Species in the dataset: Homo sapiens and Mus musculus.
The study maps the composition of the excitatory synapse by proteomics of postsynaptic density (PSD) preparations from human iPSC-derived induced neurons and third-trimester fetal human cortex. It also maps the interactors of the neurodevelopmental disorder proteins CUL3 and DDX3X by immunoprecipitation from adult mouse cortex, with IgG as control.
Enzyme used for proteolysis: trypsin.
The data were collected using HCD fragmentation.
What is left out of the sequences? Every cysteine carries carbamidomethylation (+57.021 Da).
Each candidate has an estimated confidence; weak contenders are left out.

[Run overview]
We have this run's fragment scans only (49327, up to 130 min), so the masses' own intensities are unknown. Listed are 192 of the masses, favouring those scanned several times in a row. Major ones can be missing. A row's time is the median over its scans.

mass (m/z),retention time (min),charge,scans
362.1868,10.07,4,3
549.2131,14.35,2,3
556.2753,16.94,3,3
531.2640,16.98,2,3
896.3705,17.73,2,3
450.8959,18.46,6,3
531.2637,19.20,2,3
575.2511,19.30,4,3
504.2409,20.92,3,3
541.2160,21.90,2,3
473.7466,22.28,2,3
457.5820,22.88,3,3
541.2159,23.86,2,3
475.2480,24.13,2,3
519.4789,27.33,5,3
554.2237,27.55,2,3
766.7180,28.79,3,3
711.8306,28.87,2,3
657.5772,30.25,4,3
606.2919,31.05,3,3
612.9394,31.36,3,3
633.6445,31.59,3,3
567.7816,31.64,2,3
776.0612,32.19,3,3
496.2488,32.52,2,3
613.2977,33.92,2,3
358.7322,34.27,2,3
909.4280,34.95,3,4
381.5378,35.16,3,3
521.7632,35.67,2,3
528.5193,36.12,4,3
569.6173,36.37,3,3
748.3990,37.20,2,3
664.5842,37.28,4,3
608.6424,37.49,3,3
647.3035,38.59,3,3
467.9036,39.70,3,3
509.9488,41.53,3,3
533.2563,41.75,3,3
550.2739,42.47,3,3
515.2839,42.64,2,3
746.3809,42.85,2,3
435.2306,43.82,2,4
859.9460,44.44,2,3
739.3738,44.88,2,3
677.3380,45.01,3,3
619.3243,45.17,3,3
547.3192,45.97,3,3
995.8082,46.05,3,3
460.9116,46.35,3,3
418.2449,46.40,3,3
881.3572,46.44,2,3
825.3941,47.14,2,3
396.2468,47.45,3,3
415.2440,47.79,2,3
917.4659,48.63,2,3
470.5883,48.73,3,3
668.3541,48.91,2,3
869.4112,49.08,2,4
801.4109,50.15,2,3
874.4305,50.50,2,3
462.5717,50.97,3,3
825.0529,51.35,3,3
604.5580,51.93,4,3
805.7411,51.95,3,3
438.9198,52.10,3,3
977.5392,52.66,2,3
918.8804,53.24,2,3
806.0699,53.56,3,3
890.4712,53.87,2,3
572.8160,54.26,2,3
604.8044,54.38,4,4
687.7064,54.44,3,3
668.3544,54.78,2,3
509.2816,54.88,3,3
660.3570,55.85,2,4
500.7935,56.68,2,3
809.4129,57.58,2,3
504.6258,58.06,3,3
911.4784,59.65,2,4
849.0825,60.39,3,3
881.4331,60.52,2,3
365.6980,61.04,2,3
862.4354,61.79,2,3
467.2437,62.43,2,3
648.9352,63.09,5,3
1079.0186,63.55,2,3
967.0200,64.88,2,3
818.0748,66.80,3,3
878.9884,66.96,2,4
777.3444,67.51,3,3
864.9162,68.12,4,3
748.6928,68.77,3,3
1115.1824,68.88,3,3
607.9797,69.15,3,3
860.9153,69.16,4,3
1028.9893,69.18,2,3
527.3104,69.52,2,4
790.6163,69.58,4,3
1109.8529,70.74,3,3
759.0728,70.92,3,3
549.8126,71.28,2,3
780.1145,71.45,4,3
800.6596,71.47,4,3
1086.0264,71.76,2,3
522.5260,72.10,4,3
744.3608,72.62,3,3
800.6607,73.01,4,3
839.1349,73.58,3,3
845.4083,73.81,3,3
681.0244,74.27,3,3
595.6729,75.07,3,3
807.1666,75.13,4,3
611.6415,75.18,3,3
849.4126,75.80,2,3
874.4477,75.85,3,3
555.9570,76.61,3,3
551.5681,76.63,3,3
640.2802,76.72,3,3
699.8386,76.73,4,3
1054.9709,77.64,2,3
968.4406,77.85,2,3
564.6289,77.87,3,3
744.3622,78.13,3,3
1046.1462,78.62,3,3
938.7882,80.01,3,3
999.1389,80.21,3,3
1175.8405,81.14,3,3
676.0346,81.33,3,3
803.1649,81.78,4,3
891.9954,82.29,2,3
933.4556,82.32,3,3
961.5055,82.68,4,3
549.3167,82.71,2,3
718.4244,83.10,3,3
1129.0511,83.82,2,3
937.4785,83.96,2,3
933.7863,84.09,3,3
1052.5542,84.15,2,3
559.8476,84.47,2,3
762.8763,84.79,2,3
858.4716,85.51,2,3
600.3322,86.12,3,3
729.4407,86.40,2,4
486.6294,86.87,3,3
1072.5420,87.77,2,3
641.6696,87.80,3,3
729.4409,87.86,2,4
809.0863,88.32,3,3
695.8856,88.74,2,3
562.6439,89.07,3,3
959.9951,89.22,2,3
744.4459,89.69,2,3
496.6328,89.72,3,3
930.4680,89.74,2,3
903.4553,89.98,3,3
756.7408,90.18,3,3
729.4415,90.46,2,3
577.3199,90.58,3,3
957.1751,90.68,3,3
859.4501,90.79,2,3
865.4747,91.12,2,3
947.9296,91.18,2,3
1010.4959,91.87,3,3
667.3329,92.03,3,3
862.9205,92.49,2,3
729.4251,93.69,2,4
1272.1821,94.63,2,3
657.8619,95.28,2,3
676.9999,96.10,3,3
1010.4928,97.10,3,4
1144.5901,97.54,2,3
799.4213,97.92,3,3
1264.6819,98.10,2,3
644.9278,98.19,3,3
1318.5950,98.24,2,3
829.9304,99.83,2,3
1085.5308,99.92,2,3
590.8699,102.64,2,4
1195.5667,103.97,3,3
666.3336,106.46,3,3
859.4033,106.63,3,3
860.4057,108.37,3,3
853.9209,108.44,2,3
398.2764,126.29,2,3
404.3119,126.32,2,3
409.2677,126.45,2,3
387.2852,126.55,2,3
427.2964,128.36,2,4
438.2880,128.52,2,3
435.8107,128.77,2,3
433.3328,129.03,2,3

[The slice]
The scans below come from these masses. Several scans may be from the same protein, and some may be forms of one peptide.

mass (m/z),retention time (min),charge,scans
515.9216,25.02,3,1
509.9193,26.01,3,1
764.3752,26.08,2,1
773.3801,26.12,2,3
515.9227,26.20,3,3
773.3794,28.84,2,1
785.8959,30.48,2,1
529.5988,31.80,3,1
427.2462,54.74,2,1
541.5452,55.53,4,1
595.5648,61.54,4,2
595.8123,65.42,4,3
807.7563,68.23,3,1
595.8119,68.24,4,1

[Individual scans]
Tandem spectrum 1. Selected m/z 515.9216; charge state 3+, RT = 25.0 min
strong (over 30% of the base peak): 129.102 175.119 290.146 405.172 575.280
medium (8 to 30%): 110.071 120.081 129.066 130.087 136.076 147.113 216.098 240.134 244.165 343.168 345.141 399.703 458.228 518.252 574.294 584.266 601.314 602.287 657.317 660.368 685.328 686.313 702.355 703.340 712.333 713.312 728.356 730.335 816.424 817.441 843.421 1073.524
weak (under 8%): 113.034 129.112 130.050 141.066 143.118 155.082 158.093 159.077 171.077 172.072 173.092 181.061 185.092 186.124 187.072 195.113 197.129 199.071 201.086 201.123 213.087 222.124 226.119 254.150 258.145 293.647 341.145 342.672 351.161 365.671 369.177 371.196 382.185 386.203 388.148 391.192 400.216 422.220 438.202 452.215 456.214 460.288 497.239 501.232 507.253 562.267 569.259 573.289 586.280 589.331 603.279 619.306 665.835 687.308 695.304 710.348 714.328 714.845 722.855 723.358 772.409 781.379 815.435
Fragment annotation: 175.119 -> y1; 290.146 -> y2; 405.172 -> y3; 518.252 -> y4; 575.280 -> y5; 703.340 -> y6; 816.424 -> y7; 1073.524 -> y9; 601.314 -> y10²⁺; 665.835 -> y11²⁺; 722.855 -> y12²⁺; 216.098 -> b2; 345.141 -> b3; 730.335 -> b6; 365.671 -> b6²⁺; 843.421 -> b7; 158.093 -> y1-NH3; 388.148 -> y3-NH3; 501.232 -> y4-NH3; 685.328 -> y6-H2O; 343.168 -> y6-H2O²⁺; 657.317 -> y11-NH3²⁺; 199.071 -> b2-NH3; 456.214 -> b4-NH3; 584.266 -> b5-H2O; 712.333 -> b6-H2O; 713.312 -> b6-NH3; 240.134 -> internal-EK-H2O; 258.145 -> internal-EK; 386.203 -> internal-KEQ; 129.112 -> immonium R; 723.358 -> y12²⁺ 13C
Best hit: TNEKEQLQGLN[Deamidated]DR
How sure: firm, 99%
From: Alpha-internexin (INA, Q16352)

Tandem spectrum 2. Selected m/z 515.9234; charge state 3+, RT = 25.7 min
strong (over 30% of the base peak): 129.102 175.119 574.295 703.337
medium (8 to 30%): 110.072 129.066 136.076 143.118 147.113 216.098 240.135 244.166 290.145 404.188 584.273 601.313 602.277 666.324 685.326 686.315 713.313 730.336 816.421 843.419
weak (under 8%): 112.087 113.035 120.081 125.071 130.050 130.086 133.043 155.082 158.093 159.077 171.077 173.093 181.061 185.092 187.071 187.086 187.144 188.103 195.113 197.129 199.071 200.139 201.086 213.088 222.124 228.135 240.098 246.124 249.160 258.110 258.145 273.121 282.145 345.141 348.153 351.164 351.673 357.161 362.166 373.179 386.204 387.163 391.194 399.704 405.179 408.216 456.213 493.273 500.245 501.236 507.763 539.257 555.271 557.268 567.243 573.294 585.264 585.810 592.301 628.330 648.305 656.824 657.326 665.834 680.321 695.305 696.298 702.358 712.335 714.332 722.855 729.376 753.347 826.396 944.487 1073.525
The same precursor as scan 1. A modification may sit on another residue here, which would move the fragments between the two sites. The peaks in common include that scan's y1, y2, y6, y7, y9, y10²⁺, y11²⁺ and y12²⁺.
Fragment annotation: 175.119 -> y1; 290.145 -> y2; 404.188 -> y3; 574.295 -> y5; 703.337 -> y6; 816.421 -> y7; 944.487 -> y8; 1073.525 -> y9; 601.313 -> y10²⁺; 665.834 -> y11²⁺; 722.855 -> y12²⁺; 216.098 -> b2; 345.141 -> b3; 602.277 -> b5; 730.336 -> b6; 843.419 -> b7; 686.315 -> b12²⁺; 158.093 -> y1-NH3; 273.121 -> y2-NH3; 387.163 -> y3-NH3; 500.245 -> y4-NH3; 557.268 -> y5-NH3; 685.326 -> y6-H2O; 399.704 -> y7-H2O²⁺; 592.301 -> y10-H2O²⁺; 656.824 -> y11-H2O²⁺; 657.326 -> y11-NH3²⁺; 714.332 -> y12-NH3²⁺; 199.071 -> b2-NH3; 456.213 -> b4-NH3; 584.273 -> b5-H2O; 712.335 -> b6-H2O; 713.313 -> b6-NH3; 357.161 -> b6-NH3²⁺; 826.396 -> b7-NH3; 188.103 -> a2; 159.077 -> internal-Q[Deamidated]G-CO; 187.071 -> internal-Q[Deamidated]G; 200.139 -> internal-LN-CO; 228.135 -> internal-LN; 240.098 -> internal-EQ-H2O; 240.135 -> internal-EK-H2O; 258.110 -> internal-EQ; 258.145 -> internal-EK; 386.204 -> internal-KEQ; 112.087 -> immonium R-NH3
Best hit: TNEKEQLQ[Deamidated]GLNDR
How sure: firm, 99%
From: Alpha-internexin (INA, Q16352)

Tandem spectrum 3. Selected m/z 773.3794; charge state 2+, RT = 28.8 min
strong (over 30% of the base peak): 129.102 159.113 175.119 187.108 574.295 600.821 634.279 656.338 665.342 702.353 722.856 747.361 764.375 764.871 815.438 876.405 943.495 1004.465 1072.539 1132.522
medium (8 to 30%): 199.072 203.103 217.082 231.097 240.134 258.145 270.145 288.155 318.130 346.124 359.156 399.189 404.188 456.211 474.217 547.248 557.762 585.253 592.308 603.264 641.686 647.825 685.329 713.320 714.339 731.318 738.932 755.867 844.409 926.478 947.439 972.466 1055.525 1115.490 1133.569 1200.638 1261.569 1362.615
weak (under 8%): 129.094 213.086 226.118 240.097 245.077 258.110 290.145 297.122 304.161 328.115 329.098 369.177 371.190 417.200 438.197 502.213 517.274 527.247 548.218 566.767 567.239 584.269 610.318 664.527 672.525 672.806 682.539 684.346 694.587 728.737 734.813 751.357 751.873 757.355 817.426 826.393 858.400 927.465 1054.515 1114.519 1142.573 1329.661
The same neutral mass as scan 1, at another charge, but 4 min later. A modification may sit on another residue here, which would move the fragments between the two sites. Shared peaks include that scan's y1, y2 and y12²⁺.
Fragment annotation: 175.119 -> y1; 290.145 -> y2; 404.188 -> y3; 517.274 -> y4; 574.295 -> y5; 702.353 -> y6; 815.438 -> y7; 943.495 -> y8; 1072.539 -> y9; 1200.638 -> y10; 600.821 -> y10²⁺; 1329.661 -> y11; 665.342 -> y11²⁺; 722.856 -> y12²⁺; 217.082 -> b2; 346.124 -> b3; 474.217 -> b4; 603.264 -> b5; 731.318 -> b6; 844.409 -> b7; 972.466 -> b8; 1142.573 -> b10; 684.346 -> y6-H2O; 685.329 -> y6-NH3; 926.478 -> y8-NH3; 1054.515 -> y9-H2O; 1055.525 -> y9-NH3; 592.308 -> y10-NH3²⁺; 656.338 -> y11-H2O²⁺; 714.339 -> y12-NH3²⁺; 199.072 -> b2-H2O; 328.115 -> b3-H2O; 329.098 -> b3-NH3; 456.211 -> b4-H2O; 585.253 -> b5-H2O; 713.320 -> b6-H2O; 826.393 -> b7-H2O; 318.130 -> a3; 764.375 -> p-H2O²⁺; 764.871 -> p-NH3²⁺; 240.097 -> internal-EQ-H2O; 240.134 -> internal-EK-H2O; 245.077 -> internal-N[Deamidated]E; 258.110 -> internal-EQ; 258.145 -> internal-EK; 371.190 -> internal-EQL; 502.213 -> internal-N[Deamidated]EKE
Best hit: TN[Deamidated]EKEQLQGLNDR
How sure: firm, 99%
From: Alpha-internexin (INA, Q16352)

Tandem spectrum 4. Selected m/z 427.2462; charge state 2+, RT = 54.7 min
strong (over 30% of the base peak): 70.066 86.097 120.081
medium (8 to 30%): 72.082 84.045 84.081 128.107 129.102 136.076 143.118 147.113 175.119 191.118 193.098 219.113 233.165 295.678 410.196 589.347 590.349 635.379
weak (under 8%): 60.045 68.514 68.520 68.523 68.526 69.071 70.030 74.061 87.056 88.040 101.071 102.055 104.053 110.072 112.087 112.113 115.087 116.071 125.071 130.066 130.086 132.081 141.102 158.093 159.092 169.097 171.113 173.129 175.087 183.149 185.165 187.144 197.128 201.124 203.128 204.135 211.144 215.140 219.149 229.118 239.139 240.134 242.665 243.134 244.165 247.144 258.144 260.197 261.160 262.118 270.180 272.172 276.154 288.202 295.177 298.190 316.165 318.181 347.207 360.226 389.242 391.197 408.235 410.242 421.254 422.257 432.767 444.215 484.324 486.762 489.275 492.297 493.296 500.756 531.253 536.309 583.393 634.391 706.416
Fragment annotation: 147.113 -> y1; 276.154 -> y2; 389.242 -> y3; 536.309 -> y4; 635.379 -> y5; 706.416 -> y6; 219.113 -> b2; 318.181 -> b3; 129.102 -> y1-H2O; 130.086 -> y1-NH3; 258.144 -> y2-H2O; 191.118 -> a2; 143.118 -> internal-AV-CO; 171.113 -> internal-AV; 215.140 -> internal-IE-CO; 219.149 -> internal-VF-CO; 233.165 -> internal-FI-CO; 243.134 -> internal-IE; 247.144 -> internal-VF; 261.160 -> internal-FI; 360.226 -> internal-VFI; 489.275 -> internal-VFIE; 72.082 -> immonium V; 84.045 -> immonium E-H2O; 84.081 -> immonium K-NH3; 86.097 -> immonium L/I; 102.055 -> immonium E; 120.081 -> immonium F
Best hit: FAVFIEK
How sure: firm, 99%
From: Alpha-internexin (INA, Q16352)

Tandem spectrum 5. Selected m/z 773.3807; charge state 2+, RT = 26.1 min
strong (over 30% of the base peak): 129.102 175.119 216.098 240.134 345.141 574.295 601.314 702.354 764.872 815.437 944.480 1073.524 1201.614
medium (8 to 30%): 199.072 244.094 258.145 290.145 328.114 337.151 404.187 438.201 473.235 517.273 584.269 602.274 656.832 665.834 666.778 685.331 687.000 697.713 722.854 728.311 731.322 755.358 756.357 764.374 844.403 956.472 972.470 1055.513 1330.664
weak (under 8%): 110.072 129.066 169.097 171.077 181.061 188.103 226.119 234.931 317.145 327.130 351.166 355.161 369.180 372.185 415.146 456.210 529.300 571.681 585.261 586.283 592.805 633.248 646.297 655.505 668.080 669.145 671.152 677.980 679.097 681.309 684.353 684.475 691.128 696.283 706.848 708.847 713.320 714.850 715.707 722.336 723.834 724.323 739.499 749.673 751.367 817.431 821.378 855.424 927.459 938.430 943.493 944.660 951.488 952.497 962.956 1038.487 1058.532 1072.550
Same neutral mass as scan 2, at another charge and at about the same time. A modification may sit on another residue here, which would move the fragments between the two sites. Recurring here: that scan's y2, y3, y5, y8, y9, y10²⁺, y11²⁺ and y12²⁺.
Fragment annotation: 175.119 -> y1; 290.145 -> y2; 404.187 -> y3; 517.273 -> y4; 574.295 -> y5; 702.354 -> y6; 815.437 -> y7; 944.480 -> y8; 1073.524 -> y9; 1201.614 -> y10; 601.314 -> y10²⁺; 1330.664 -> y11; 665.834 -> y11²⁺; 722.854 -> y12²⁺; 216.098 -> b2; 345.141 -> b3; 473.235 -> b4; 602.274 -> b5; 731.322 -> b6; 844.403 -> b7; 972.470 -> b8; 685.331 -> y6-NH3; 927.459 -> y8-NH3; 1055.513 -> y9-H2O; 592.805 -> y10-NH3²⁺; 656.832 -> y11-H2O²⁺; 199.072 -> b2-NH3; 327.130 -> b3-H2O; 328.114 -> b3-NH3; 456.210 -> b4-NH3; 584.269 -> b5-H2O; 188.103 -> a2; 317.145 -> a3; 764.374 -> p-H2O²⁺; 764.872 -> p-NH3²⁺; 240.134 -> internal-EK-H2O; 244.094 -> internal-NE; 258.145 -> internal-EK; 372.185 -> internal-NEK
Best hit: TNEKEQ[Deamidated]LQGLNDR
How sure: firm, 99%
From: Alpha-internexin (INA, Q16352)

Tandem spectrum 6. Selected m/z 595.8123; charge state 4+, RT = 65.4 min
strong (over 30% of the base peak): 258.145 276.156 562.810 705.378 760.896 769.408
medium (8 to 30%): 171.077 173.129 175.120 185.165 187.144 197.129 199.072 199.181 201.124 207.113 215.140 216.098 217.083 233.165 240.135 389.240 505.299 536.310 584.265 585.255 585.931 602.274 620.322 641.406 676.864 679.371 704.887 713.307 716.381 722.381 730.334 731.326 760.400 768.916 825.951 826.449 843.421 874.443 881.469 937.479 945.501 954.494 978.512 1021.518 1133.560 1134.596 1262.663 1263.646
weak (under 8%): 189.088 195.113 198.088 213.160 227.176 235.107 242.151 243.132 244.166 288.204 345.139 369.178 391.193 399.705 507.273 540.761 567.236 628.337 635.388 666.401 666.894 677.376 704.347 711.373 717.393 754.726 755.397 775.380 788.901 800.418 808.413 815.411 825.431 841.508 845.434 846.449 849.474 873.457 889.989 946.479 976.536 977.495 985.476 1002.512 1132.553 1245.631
Relative to scan 2, the neutral mass is about 834.47 Da heavier. Shared peaks include scan 2's b2, b3, b5, b6 and b7.
Fragment annotation: 276.156 -> y2; 389.240 -> y3; 536.310 -> y4; 635.388 -> y5; 505.299 -> y8²⁺; 562.810 -> y9²⁺; 620.322 -> y10²⁺; 676.864 -> y11²⁺; 705.378 -> y12²⁺; 769.408 -> y13²⁺; 825.951 -> y14²⁺; 889.989 -> y15²⁺; 954.494 -> y16²⁺; 679.371 -> y17³⁺; 722.381 -> y18³⁺; 760.400 -> y19³⁺; 216.098 -> b2; 345.139 -> b3; 602.274 -> b5; 730.334 -> b6; 843.421 -> b7; 258.145 -> y2-H2O; 760.896 -> y13-NH3²⁺; 881.469 -> y15-NH3²⁺; 945.501 -> y16-H2O²⁺; 198.088 -> b2-H2O; 199.072 -> b2-NH3; 584.265 -> b5-H2O; 585.255 -> b5-NH3; 713.307 -> b6-NH3; 215.140 -> internal-IE-CO; 242.151 -> internal-QL; 243.132 -> internal-IE; 826.449 -> y14²⁺ 13C
Best hit: TNEKEQLQGLN[Deamidated]DRFAVFIEK
How sure: firm, 99%
From: Alpha-internexin (INA, Q16352)

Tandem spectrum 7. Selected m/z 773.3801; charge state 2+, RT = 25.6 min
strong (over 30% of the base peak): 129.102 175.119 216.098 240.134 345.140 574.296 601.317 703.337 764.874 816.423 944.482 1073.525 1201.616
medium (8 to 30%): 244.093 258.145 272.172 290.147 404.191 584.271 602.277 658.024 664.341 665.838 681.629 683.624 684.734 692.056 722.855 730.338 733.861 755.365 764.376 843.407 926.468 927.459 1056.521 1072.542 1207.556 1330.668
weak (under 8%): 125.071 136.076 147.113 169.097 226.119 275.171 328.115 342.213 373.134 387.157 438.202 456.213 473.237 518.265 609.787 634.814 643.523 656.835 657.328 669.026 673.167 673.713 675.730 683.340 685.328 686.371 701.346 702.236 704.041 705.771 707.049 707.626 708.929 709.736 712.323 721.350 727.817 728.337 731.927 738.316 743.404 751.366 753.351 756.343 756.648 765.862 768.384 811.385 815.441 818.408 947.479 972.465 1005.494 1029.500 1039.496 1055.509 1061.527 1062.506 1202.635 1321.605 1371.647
The same precursor as scan 5. A modification may sit on another residue here, which would move the fragments between the two sites. Recurring here: that scan's y5, y8, y9, y10, y10²⁺, y11, y11²⁺ and y12²⁺.
Fragment annotation: 175.119 -> y1; 290.147 -> y2; 404.191 -> y3; 574.296 -> y5; 703.337 -> y6; 816.423 -> y7; 944.482 -> y8; 1073.525 -> y9; 1201.616 -> y10; 601.317 -> y10²⁺; 1330.668 -> y11; 665.838 -> y11²⁺; 722.855 -> y12²⁺; 216.098 -> b2; 345.140 -> b3; 473.237 -> b4; 602.277 -> b5; 730.338 -> b6; 972.465 -> b8; 1029.500 -> b9; 1371.647 -> b12; 387.157 -> y3-NH3; 685.328 -> y6-H2O; 926.468 -> y8-H2O; 927.459 -> y8-NH3; 1055.509 -> y9-H2O; 656.835 -> y11-H2O²⁺; 657.328 -> y11-NH3²⁺; 328.115 -> b3-NH3; 456.213 -> b4-NH3; 584.271 -> b5-H2O; 712.323 -> b6-H2O; 764.376 -> p-H2O²⁺; 764.874 -> p-NH3²⁺; 240.134 -> internal-EK-H2O; 244.093 -> internal-NE; 258.145 -> internal-EK
Best hit: TNEKEQLQ[Deamidated]GLNDR
How sure: firm, 99%
From: Alpha-internexin (INA, Q16352)

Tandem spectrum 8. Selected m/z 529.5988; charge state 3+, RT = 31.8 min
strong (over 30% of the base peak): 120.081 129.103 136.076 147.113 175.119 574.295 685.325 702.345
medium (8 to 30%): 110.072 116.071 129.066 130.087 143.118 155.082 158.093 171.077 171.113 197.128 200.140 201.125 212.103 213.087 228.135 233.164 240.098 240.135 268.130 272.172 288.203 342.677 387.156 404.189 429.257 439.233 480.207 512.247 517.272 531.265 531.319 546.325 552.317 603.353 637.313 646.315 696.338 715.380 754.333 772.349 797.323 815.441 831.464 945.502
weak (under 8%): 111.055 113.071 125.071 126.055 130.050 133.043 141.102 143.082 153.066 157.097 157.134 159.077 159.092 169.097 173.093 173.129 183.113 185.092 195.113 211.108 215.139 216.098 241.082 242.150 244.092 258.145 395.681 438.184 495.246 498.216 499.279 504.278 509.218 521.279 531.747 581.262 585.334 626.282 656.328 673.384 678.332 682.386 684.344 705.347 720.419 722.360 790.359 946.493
Against scan 2, the neutral mass is about 41.03 Da heavier. The peaks in common include scan 2's y1, y3 and y5.
Fragment annotation: 175.119 -> y1; 404.189 -> y3; 517.272 -> y4; 574.295 -> y5; 702.345 -> y6; 815.441 -> y7; 722.360 -> y12²⁺; 387.156 -> b3; 772.349 -> b6; 158.093 -> y1-NH3; 684.344 -> y6-H2O; 685.325 -> y6-NH3; 342.677 -> y6-H2O²⁺; 656.328 -> y11-H2O²⁺; 240.098 -> b2-H2O; 241.082 -> b2-NH3; 498.216 -> b4-NH3; 626.282 -> b5-H2O; 754.333 -> b6-H2O; 116.071 -> a1
Best hit: [Acetyl]-TNEKEQLQGLNDR
How sure: good, 90%
From: Alpha-internexin (INA, Q16352)

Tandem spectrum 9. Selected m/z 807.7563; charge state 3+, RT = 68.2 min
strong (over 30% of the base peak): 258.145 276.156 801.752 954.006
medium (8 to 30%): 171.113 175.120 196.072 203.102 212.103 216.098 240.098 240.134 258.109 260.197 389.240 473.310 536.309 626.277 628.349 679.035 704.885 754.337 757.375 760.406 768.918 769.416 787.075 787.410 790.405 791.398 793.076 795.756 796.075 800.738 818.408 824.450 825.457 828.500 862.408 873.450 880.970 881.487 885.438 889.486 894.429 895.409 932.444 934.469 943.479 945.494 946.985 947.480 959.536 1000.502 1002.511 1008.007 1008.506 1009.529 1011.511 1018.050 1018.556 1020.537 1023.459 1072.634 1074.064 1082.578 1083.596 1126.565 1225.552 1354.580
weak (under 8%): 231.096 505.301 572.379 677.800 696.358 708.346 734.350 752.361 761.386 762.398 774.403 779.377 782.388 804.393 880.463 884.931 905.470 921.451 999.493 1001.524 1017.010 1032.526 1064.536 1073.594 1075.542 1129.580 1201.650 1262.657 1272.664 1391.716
Against scan 6, this peptide measures about 41.03 Da heavier. Shared peaks include that scan's y2, y3, y4 and y8²⁺.
Fragment annotation: 276.156 -> y2; 389.240 -> y3; 536.309 -> y4; 505.301 -> y8²⁺; 704.885 -> y12²⁺; 768.918 -> y13²⁺; 825.457 -> y14²⁺; 889.486 -> y15²⁺; 954.006 -> y16²⁺; 1018.050 -> y17²⁺; 679.035 -> y17³⁺; 1082.578 -> y18²⁺; 258.109 -> b2; 885.438 -> b7; 943.479 -> b16²⁺; 1017.010 -> b17²⁺; 258.145 -> y2-H2O; 760.406 -> y13-NH3²⁺; 880.970 -> y15-NH3²⁺; 945.494 -> y16-NH3²⁺; 1074.064 -> y18-NH3²⁺; 240.098 -> b2-H2O; 626.277 -> b5-H2O; 754.337 -> b6-H2O; 884.931 -> b15-H2O²⁺; 934.469 -> b16-H2O²⁺; 1008.007 -> b17-H2O²⁺; 1008.506 -> b17-NH3²⁺; 801.752 -> p-H2O³⁺; 171.113 -> internal-GL; 769.416 -> y13²⁺ 13C; 1018.556 -> y17²⁺ 13C
Best hit: [Acetyl]-TNEKEQLQGLNDRFAVFIEK
How sure: good, 85%
Could also be: none of these - speculative, 15%
From: Alpha-internexin (INA, Q16352)

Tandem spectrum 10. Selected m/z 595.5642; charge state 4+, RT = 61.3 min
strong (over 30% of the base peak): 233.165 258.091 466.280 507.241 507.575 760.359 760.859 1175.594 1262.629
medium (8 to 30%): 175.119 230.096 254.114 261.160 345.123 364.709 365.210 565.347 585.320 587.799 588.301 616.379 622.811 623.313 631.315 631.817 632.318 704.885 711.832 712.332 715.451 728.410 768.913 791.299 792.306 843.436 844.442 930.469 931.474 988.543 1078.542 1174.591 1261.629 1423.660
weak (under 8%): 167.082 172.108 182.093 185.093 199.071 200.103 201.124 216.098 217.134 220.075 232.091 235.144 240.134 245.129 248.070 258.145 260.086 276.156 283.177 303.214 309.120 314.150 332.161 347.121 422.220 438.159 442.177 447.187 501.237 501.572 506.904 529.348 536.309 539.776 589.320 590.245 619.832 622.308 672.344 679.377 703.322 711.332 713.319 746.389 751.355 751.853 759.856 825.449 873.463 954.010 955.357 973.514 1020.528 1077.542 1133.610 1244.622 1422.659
Compared with scan 6, the neutral mass is about 0.99 Da lighter. Shared peaks include scan 6's b2, y2 and y4. Shifted by that mass, divided by the ion's charge: scan 6's y10²⁺ to 619.832, y12²⁺ to 704.885, y13²⁺ to 768.913, y14²⁺ to 825.449, y16²⁺ to 954.010.
Fragment annotation: 276.156 -> y2; 536.309 -> y4; 619.832 -> y10²⁺; 704.885 -> y12²⁺; 768.913 -> y13²⁺; 825.449 -> y14²⁺; 954.010 -> y16²⁺; 216.098 -> b2; 422.220 -> b7²⁺; 258.145 -> y2-H2O; 199.071 -> b2-NH3; 712.332 -> b6-H2O; 713.319 -> b6-NH3
Best hit: TNEKEQLQGLNDRFAVFIEK
How sure: good, 90%
From: Alpha-internexin (INA, Q16352)

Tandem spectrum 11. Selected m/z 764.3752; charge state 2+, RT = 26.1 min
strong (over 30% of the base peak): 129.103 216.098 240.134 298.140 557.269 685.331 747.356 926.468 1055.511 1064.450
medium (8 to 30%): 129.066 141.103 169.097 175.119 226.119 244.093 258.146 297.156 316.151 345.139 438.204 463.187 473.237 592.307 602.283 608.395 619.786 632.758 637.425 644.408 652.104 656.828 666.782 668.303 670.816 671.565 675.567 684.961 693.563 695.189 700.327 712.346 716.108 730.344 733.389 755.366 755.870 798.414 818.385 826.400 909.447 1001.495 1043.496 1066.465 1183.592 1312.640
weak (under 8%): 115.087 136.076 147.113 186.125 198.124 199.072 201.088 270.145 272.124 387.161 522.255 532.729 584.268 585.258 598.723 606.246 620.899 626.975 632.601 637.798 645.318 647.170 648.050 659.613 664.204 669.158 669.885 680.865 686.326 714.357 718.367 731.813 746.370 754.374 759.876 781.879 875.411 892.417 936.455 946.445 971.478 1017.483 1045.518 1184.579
Relative to scan 1, this peptide measures about 18.01 Da lighter. Shared peaks include that scan's b2, b3, b6 and y1. Moved by the same mass: that scan's y3 to 387.161, y5 to 557.269, y6 to 685.331, y7 to 798.414, y9 to 1055.511.
Fragment annotation: 175.119 -> y1; 387.161 -> y3; 557.269 -> y5; 685.331 -> y6; 798.414 -> y7; 926.468 -> y8; 1055.511 -> y9; 1183.592 -> y10; 592.307 -> y10²⁺; 1312.640 -> y11; 656.828 -> y11²⁺; 216.098 -> b2; 345.139 -> b3; 473.237 -> b4; 602.283 -> b5; 730.344 -> b6; 971.478 -> b8; 668.303 -> y6-NH3; 909.447 -> y8-NH3; 199.072 -> b2-NH3; 584.268 -> b5-H2O; 585.258 -> b5-NH3; 826.400 -> b7-NH3; 755.366 -> p-H2O²⁺; 755.870 -> p-NH3²⁺
Best hit: TNEKEQLQGLN[Ammonia-loss]DR
How sure: fair, 70%
Could also be: none of these - speculative, 30%
From: Alpha-internexin (INA, Q16352), if the peptide is right

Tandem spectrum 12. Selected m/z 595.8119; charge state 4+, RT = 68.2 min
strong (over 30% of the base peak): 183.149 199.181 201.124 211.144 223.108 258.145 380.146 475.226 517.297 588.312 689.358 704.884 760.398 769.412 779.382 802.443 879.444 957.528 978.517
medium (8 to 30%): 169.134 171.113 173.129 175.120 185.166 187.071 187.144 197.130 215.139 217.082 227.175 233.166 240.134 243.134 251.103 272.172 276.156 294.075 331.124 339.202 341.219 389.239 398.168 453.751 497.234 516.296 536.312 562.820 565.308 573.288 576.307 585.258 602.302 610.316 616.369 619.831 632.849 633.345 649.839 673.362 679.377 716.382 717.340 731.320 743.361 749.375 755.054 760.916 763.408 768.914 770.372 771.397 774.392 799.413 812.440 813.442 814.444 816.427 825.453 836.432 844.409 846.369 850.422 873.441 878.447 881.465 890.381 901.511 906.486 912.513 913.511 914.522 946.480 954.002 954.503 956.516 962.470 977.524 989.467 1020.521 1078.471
Same precursor as scan 6, but 3 min later. A modification may sit on another residue here, which would move the fragments between the two sites. Recurring here: that scan's y2, y3, y4 and y19³⁺.
Fragment annotation: 276.156 -> y2; 389.239 -> y3; 536.312 -> y4; 619.831 -> y10²⁺; 704.884 -> y12²⁺; 768.914 -> y13²⁺; 825.453 -> y14²⁺; 954.002 -> y16²⁺; 760.398 -> y19³⁺; 217.082 -> b2; 731.320 -> b6; 844.409 -> b7; 873.441 -> b15²⁺; 258.145 -> y2-H2O; 585.258 -> b5-H2O; 769.412 -> y13²⁺ 13C; 954.503 -> y16²⁺ 13C
Best hit: TN[Deamidated]EKEQLQGLNDRFAVFIEK
How sure: good, 95%
From: Alpha-internexin (INA, Q16352)

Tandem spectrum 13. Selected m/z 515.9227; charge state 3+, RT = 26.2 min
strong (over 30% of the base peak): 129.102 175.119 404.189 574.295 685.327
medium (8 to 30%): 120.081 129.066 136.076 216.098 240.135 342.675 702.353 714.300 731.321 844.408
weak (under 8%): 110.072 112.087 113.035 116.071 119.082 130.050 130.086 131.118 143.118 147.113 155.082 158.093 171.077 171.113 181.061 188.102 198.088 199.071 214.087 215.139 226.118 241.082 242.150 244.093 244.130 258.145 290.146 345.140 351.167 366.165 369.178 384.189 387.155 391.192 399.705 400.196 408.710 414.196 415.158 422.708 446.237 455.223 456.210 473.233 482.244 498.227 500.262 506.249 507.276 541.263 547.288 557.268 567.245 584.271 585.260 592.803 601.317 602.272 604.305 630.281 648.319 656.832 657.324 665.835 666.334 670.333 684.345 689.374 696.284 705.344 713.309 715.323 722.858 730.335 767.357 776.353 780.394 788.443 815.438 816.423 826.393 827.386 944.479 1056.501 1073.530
The same neutral mass as scan 5, in a different charge state and at about the same time. Recurring here: that scan's y5, y6, y7, y8, y9, y10²⁺, y11²⁺ and y12²⁺.
Fragment annotation: 175.119 -> y1; 290.146 -> y2; 404.189 -> y3; 574.295 -> y5; 702.353 -> y6; 815.438 -> y7; 944.479 -> y8; 1073.530 -> y9; 601.317 -> y10²⁺; 665.835 -> y11²⁺; 722.858 -> y12²⁺; 216.098 -> b2; 345.140 -> b3; 473.233 -> b4; 602.272 -> b5; 731.321 -> b6; 366.165 -> b6²⁺; 844.408 -> b7; 422.708 -> b7²⁺; 158.093 -> y1-NH3; 557.268 -> y5-NH3; 684.345 -> y6-H2O; 685.327 -> y6-NH3; 342.675 -> y6-H2O²⁺; 399.705 -> y7-NH3²⁺; 1056.501 -> y9-NH3; 592.803 -> y10-NH3²⁺; 656.832 -> y11-H2O²⁺; 657.324 -> y11-NH3²⁺; 198.088 -> b2-H2O; 199.071 -> b2-NH3; 455.223 -> b4-H2O; 456.210 -> b4-NH3; 584.271 -> b5-H2O; 713.309 -> b6-H2O; 714.300 -> b6-NH3; 826.393 -> b7-H2O; 827.386 -> b7-NH3; 414.196 -> b7-NH3²⁺; 188.102 -> a2; 143.118 -> internal-GL-CO; 171.113 -> internal-GL; 240.135 -> internal-EK-H2O; 242.150 -> internal-LQ; 244.093 -> internal-NE; 258.145 -> internal-EK; 112.087 -> immonium R-NH3; 666.334 -> y11²⁺ 13C
Best hit: TNEKEQ[Deamidated]LQGLNDR
How sure: firm, 99%
From: Alpha-internexin (INA, Q16352)

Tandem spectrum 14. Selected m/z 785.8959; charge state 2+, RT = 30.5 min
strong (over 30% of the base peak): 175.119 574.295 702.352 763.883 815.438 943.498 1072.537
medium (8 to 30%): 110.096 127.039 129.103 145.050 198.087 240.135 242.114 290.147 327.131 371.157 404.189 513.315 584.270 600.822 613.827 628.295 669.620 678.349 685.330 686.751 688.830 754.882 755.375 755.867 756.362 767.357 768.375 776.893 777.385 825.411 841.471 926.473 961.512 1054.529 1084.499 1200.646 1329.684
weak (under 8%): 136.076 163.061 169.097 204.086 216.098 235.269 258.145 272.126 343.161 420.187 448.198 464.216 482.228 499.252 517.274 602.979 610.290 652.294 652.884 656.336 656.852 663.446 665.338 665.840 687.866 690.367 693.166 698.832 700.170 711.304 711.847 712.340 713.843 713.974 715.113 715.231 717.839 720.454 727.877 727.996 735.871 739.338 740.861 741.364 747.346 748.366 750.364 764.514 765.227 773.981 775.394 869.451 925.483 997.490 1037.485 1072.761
Against scan 8, this peptide measures about 16.00 Da lighter. The peaks in common include that scan's y1, y3, y4, y5, y6 and y7. Shifted by that mass: scan 8's b3 to 371.157.
Fragment annotation: 175.119 -> y1; 290.147 -> y2; 404.189 -> y3; 517.274 -> y4; 574.295 -> y5; 702.352 -> y6; 815.438 -> y7; 943.498 -> y8; 1072.537 -> y9; 1200.646 -> y10; 600.822 -> y10²⁺; 1329.684 -> y11; 665.338 -> y11²⁺; 242.114 -> b2; 371.157 -> b3; 499.252 -> b4; 628.295 -> b5; 997.490 -> b8; 685.330 -> y6-NH3; 925.483 -> y8-H2O; 926.473 -> y8-NH3; 656.336 -> y11-H2O²⁺; 482.228 -> b4-NH3; 610.290 -> b5-H2O; 1037.485 -> b9-NH3; 343.161 -> a3; 776.893 -> p-H2O²⁺; 777.385 -> p-NH3²⁺; 240.135 -> internal-EK-H2O; 258.145 -> internal-EK
Best hit: [Delta:H(2)C(2)]-TNEKEQLQGLNDR
How sure: good, 85%
Could also be: none of these - speculative, 15%
From: Alpha-internexin (INA, Q16352)

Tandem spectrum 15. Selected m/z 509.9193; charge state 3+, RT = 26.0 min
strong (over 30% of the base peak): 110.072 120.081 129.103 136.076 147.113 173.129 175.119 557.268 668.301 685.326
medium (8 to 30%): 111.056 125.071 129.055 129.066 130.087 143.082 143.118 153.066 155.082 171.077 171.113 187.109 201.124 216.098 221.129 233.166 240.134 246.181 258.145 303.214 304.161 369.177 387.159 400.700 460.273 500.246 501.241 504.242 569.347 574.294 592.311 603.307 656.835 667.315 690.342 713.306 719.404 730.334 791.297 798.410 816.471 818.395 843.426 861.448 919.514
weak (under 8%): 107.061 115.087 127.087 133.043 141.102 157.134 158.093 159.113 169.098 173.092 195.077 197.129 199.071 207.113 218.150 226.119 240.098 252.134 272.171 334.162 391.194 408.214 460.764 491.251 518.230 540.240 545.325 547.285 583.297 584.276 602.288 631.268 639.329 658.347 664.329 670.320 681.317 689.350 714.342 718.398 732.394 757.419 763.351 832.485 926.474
Relative to scan 1, this peptide measures about 18.01 Da lighter. The peaks in common include that scan's b2, b6, b7 and y1. Moved by the same mass: that scan's y3 to 387.159, y4 to 500.246, y5 to 557.268, y6 to 685.326, y7 to 798.410.
Fragment annotation: 175.119 -> y1; 387.159 -> y3; 500.246 -> y4; 557.268 -> y5; 685.326 -> y6; 798.410 -> y7; 926.474 -> y8; 592.311 -> y10²⁺; 656.835 -> y11²⁺; 216.098 -> b2; 602.288 -> b5; 730.334 -> b6; 843.426 -> b7; 158.093 -> y1-NH3; 540.240 -> y5-NH3; 667.315 -> y6-H2O; 668.301 -> y6-NH3; 334.162 -> y6-H2O²⁺; 391.194 -> y7-NH3²⁺; 583.297 -> y10-H2O²⁺; 199.071 -> b2-NH3; 584.276 -> b5-H2O; 713.306 -> b6-NH3; 504.242 -> p-NH3³⁺
Best hit: TNEKEQLQGLN[Ammonia-loss]DR
How sure: fair, 70%
Could also be: none of these - speculative, 30%
From: Alpha-internexin (INA, Q16352), if the peptide is right

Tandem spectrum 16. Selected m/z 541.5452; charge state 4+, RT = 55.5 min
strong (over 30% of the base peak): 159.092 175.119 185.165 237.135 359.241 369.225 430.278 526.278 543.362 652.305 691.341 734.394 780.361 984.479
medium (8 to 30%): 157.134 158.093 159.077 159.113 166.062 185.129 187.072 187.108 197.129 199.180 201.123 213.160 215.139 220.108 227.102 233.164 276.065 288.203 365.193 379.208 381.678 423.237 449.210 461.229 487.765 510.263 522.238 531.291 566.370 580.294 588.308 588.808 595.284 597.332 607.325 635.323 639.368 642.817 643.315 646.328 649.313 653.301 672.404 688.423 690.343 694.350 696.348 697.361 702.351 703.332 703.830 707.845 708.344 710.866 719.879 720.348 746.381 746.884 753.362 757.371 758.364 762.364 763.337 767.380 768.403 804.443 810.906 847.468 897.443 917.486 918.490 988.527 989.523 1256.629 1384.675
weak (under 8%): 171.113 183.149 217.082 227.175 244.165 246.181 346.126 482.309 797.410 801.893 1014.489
Fragment annotation: 175.119 -> y1; 288.203 -> y2; 359.241 -> y3; 430.278 -> y4; 543.362 -> y5; 672.404 -> y6; 237.135 -> b2; 365.193 -> b3; 607.325 -> b5; 710.866 -> b12²⁺; 746.381 -> b13²⁺; 810.906 -> b14²⁺; 158.093 -> y1-NH3; 691.341 -> b6-NH3; 702.351 -> b12-NH3²⁺; 801.893 -> b14-H2O²⁺; 379.208 -> internal-HQL; 746.884 -> b13²⁺ 13C
Best hit: VHQLETQN[Deamidated]RALEAELAALR
How sure: fair, 70%
Could also be: VHQLETQ[Deamidated]NRALEAELAALR - speculative, 20%
From: Alpha-internexin (INA, Q16352)

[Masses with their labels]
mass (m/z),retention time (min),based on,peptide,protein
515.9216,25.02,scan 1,TNEKEQLQGLN[Deamidated]DR,INA
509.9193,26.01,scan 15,TNEKEQLQGLN[Ammonia-loss]DR (uncertain),"INA, if the peptide is right"
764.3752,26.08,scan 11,TNEKEQLQGLN[Ammonia-loss]DR (uncertain),"INA, if the peptide is right"
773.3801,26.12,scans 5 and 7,TNEKEQ[Deamidated]LQGLNDR,INA
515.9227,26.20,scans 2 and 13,TNEKEQLQ[Deamidated]GLNDR,INA
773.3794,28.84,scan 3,TN[Deamidated]EKEQLQGLNDR,INA
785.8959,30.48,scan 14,[Delta:H(2)C(2)]-TNEKEQLQGLNDR,INA
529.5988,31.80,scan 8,[Acetyl]-TNEKEQLQGLNDR,INA
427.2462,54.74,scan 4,FAVFIEK,INA
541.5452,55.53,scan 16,VHQLETQN[Deamidated]RALEAELAALR (site uncertain),INA
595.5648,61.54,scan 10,TNEKEQLQGLNDRFAVFIEK,INA
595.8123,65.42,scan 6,TNEKEQLQGLN[Deamidated]DRFAVFIEK,INA
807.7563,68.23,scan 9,[Acetyl]-TNEKEQLQGLNDRFAVFIEK,INA
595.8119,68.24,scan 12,TN[Deamidated]EKEQLQGLNDRFAVFIEK,INA

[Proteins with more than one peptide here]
- Scans 1, 2, 3, 4, 5, 6, 7, 8, 9, 10, 12, 13, 14 and 16: 4 peptides of Alpha-internexin (INA, Q16352). These scans cover residues 92-130 of its 499 residues. Scans 11 and 15 may belong here too.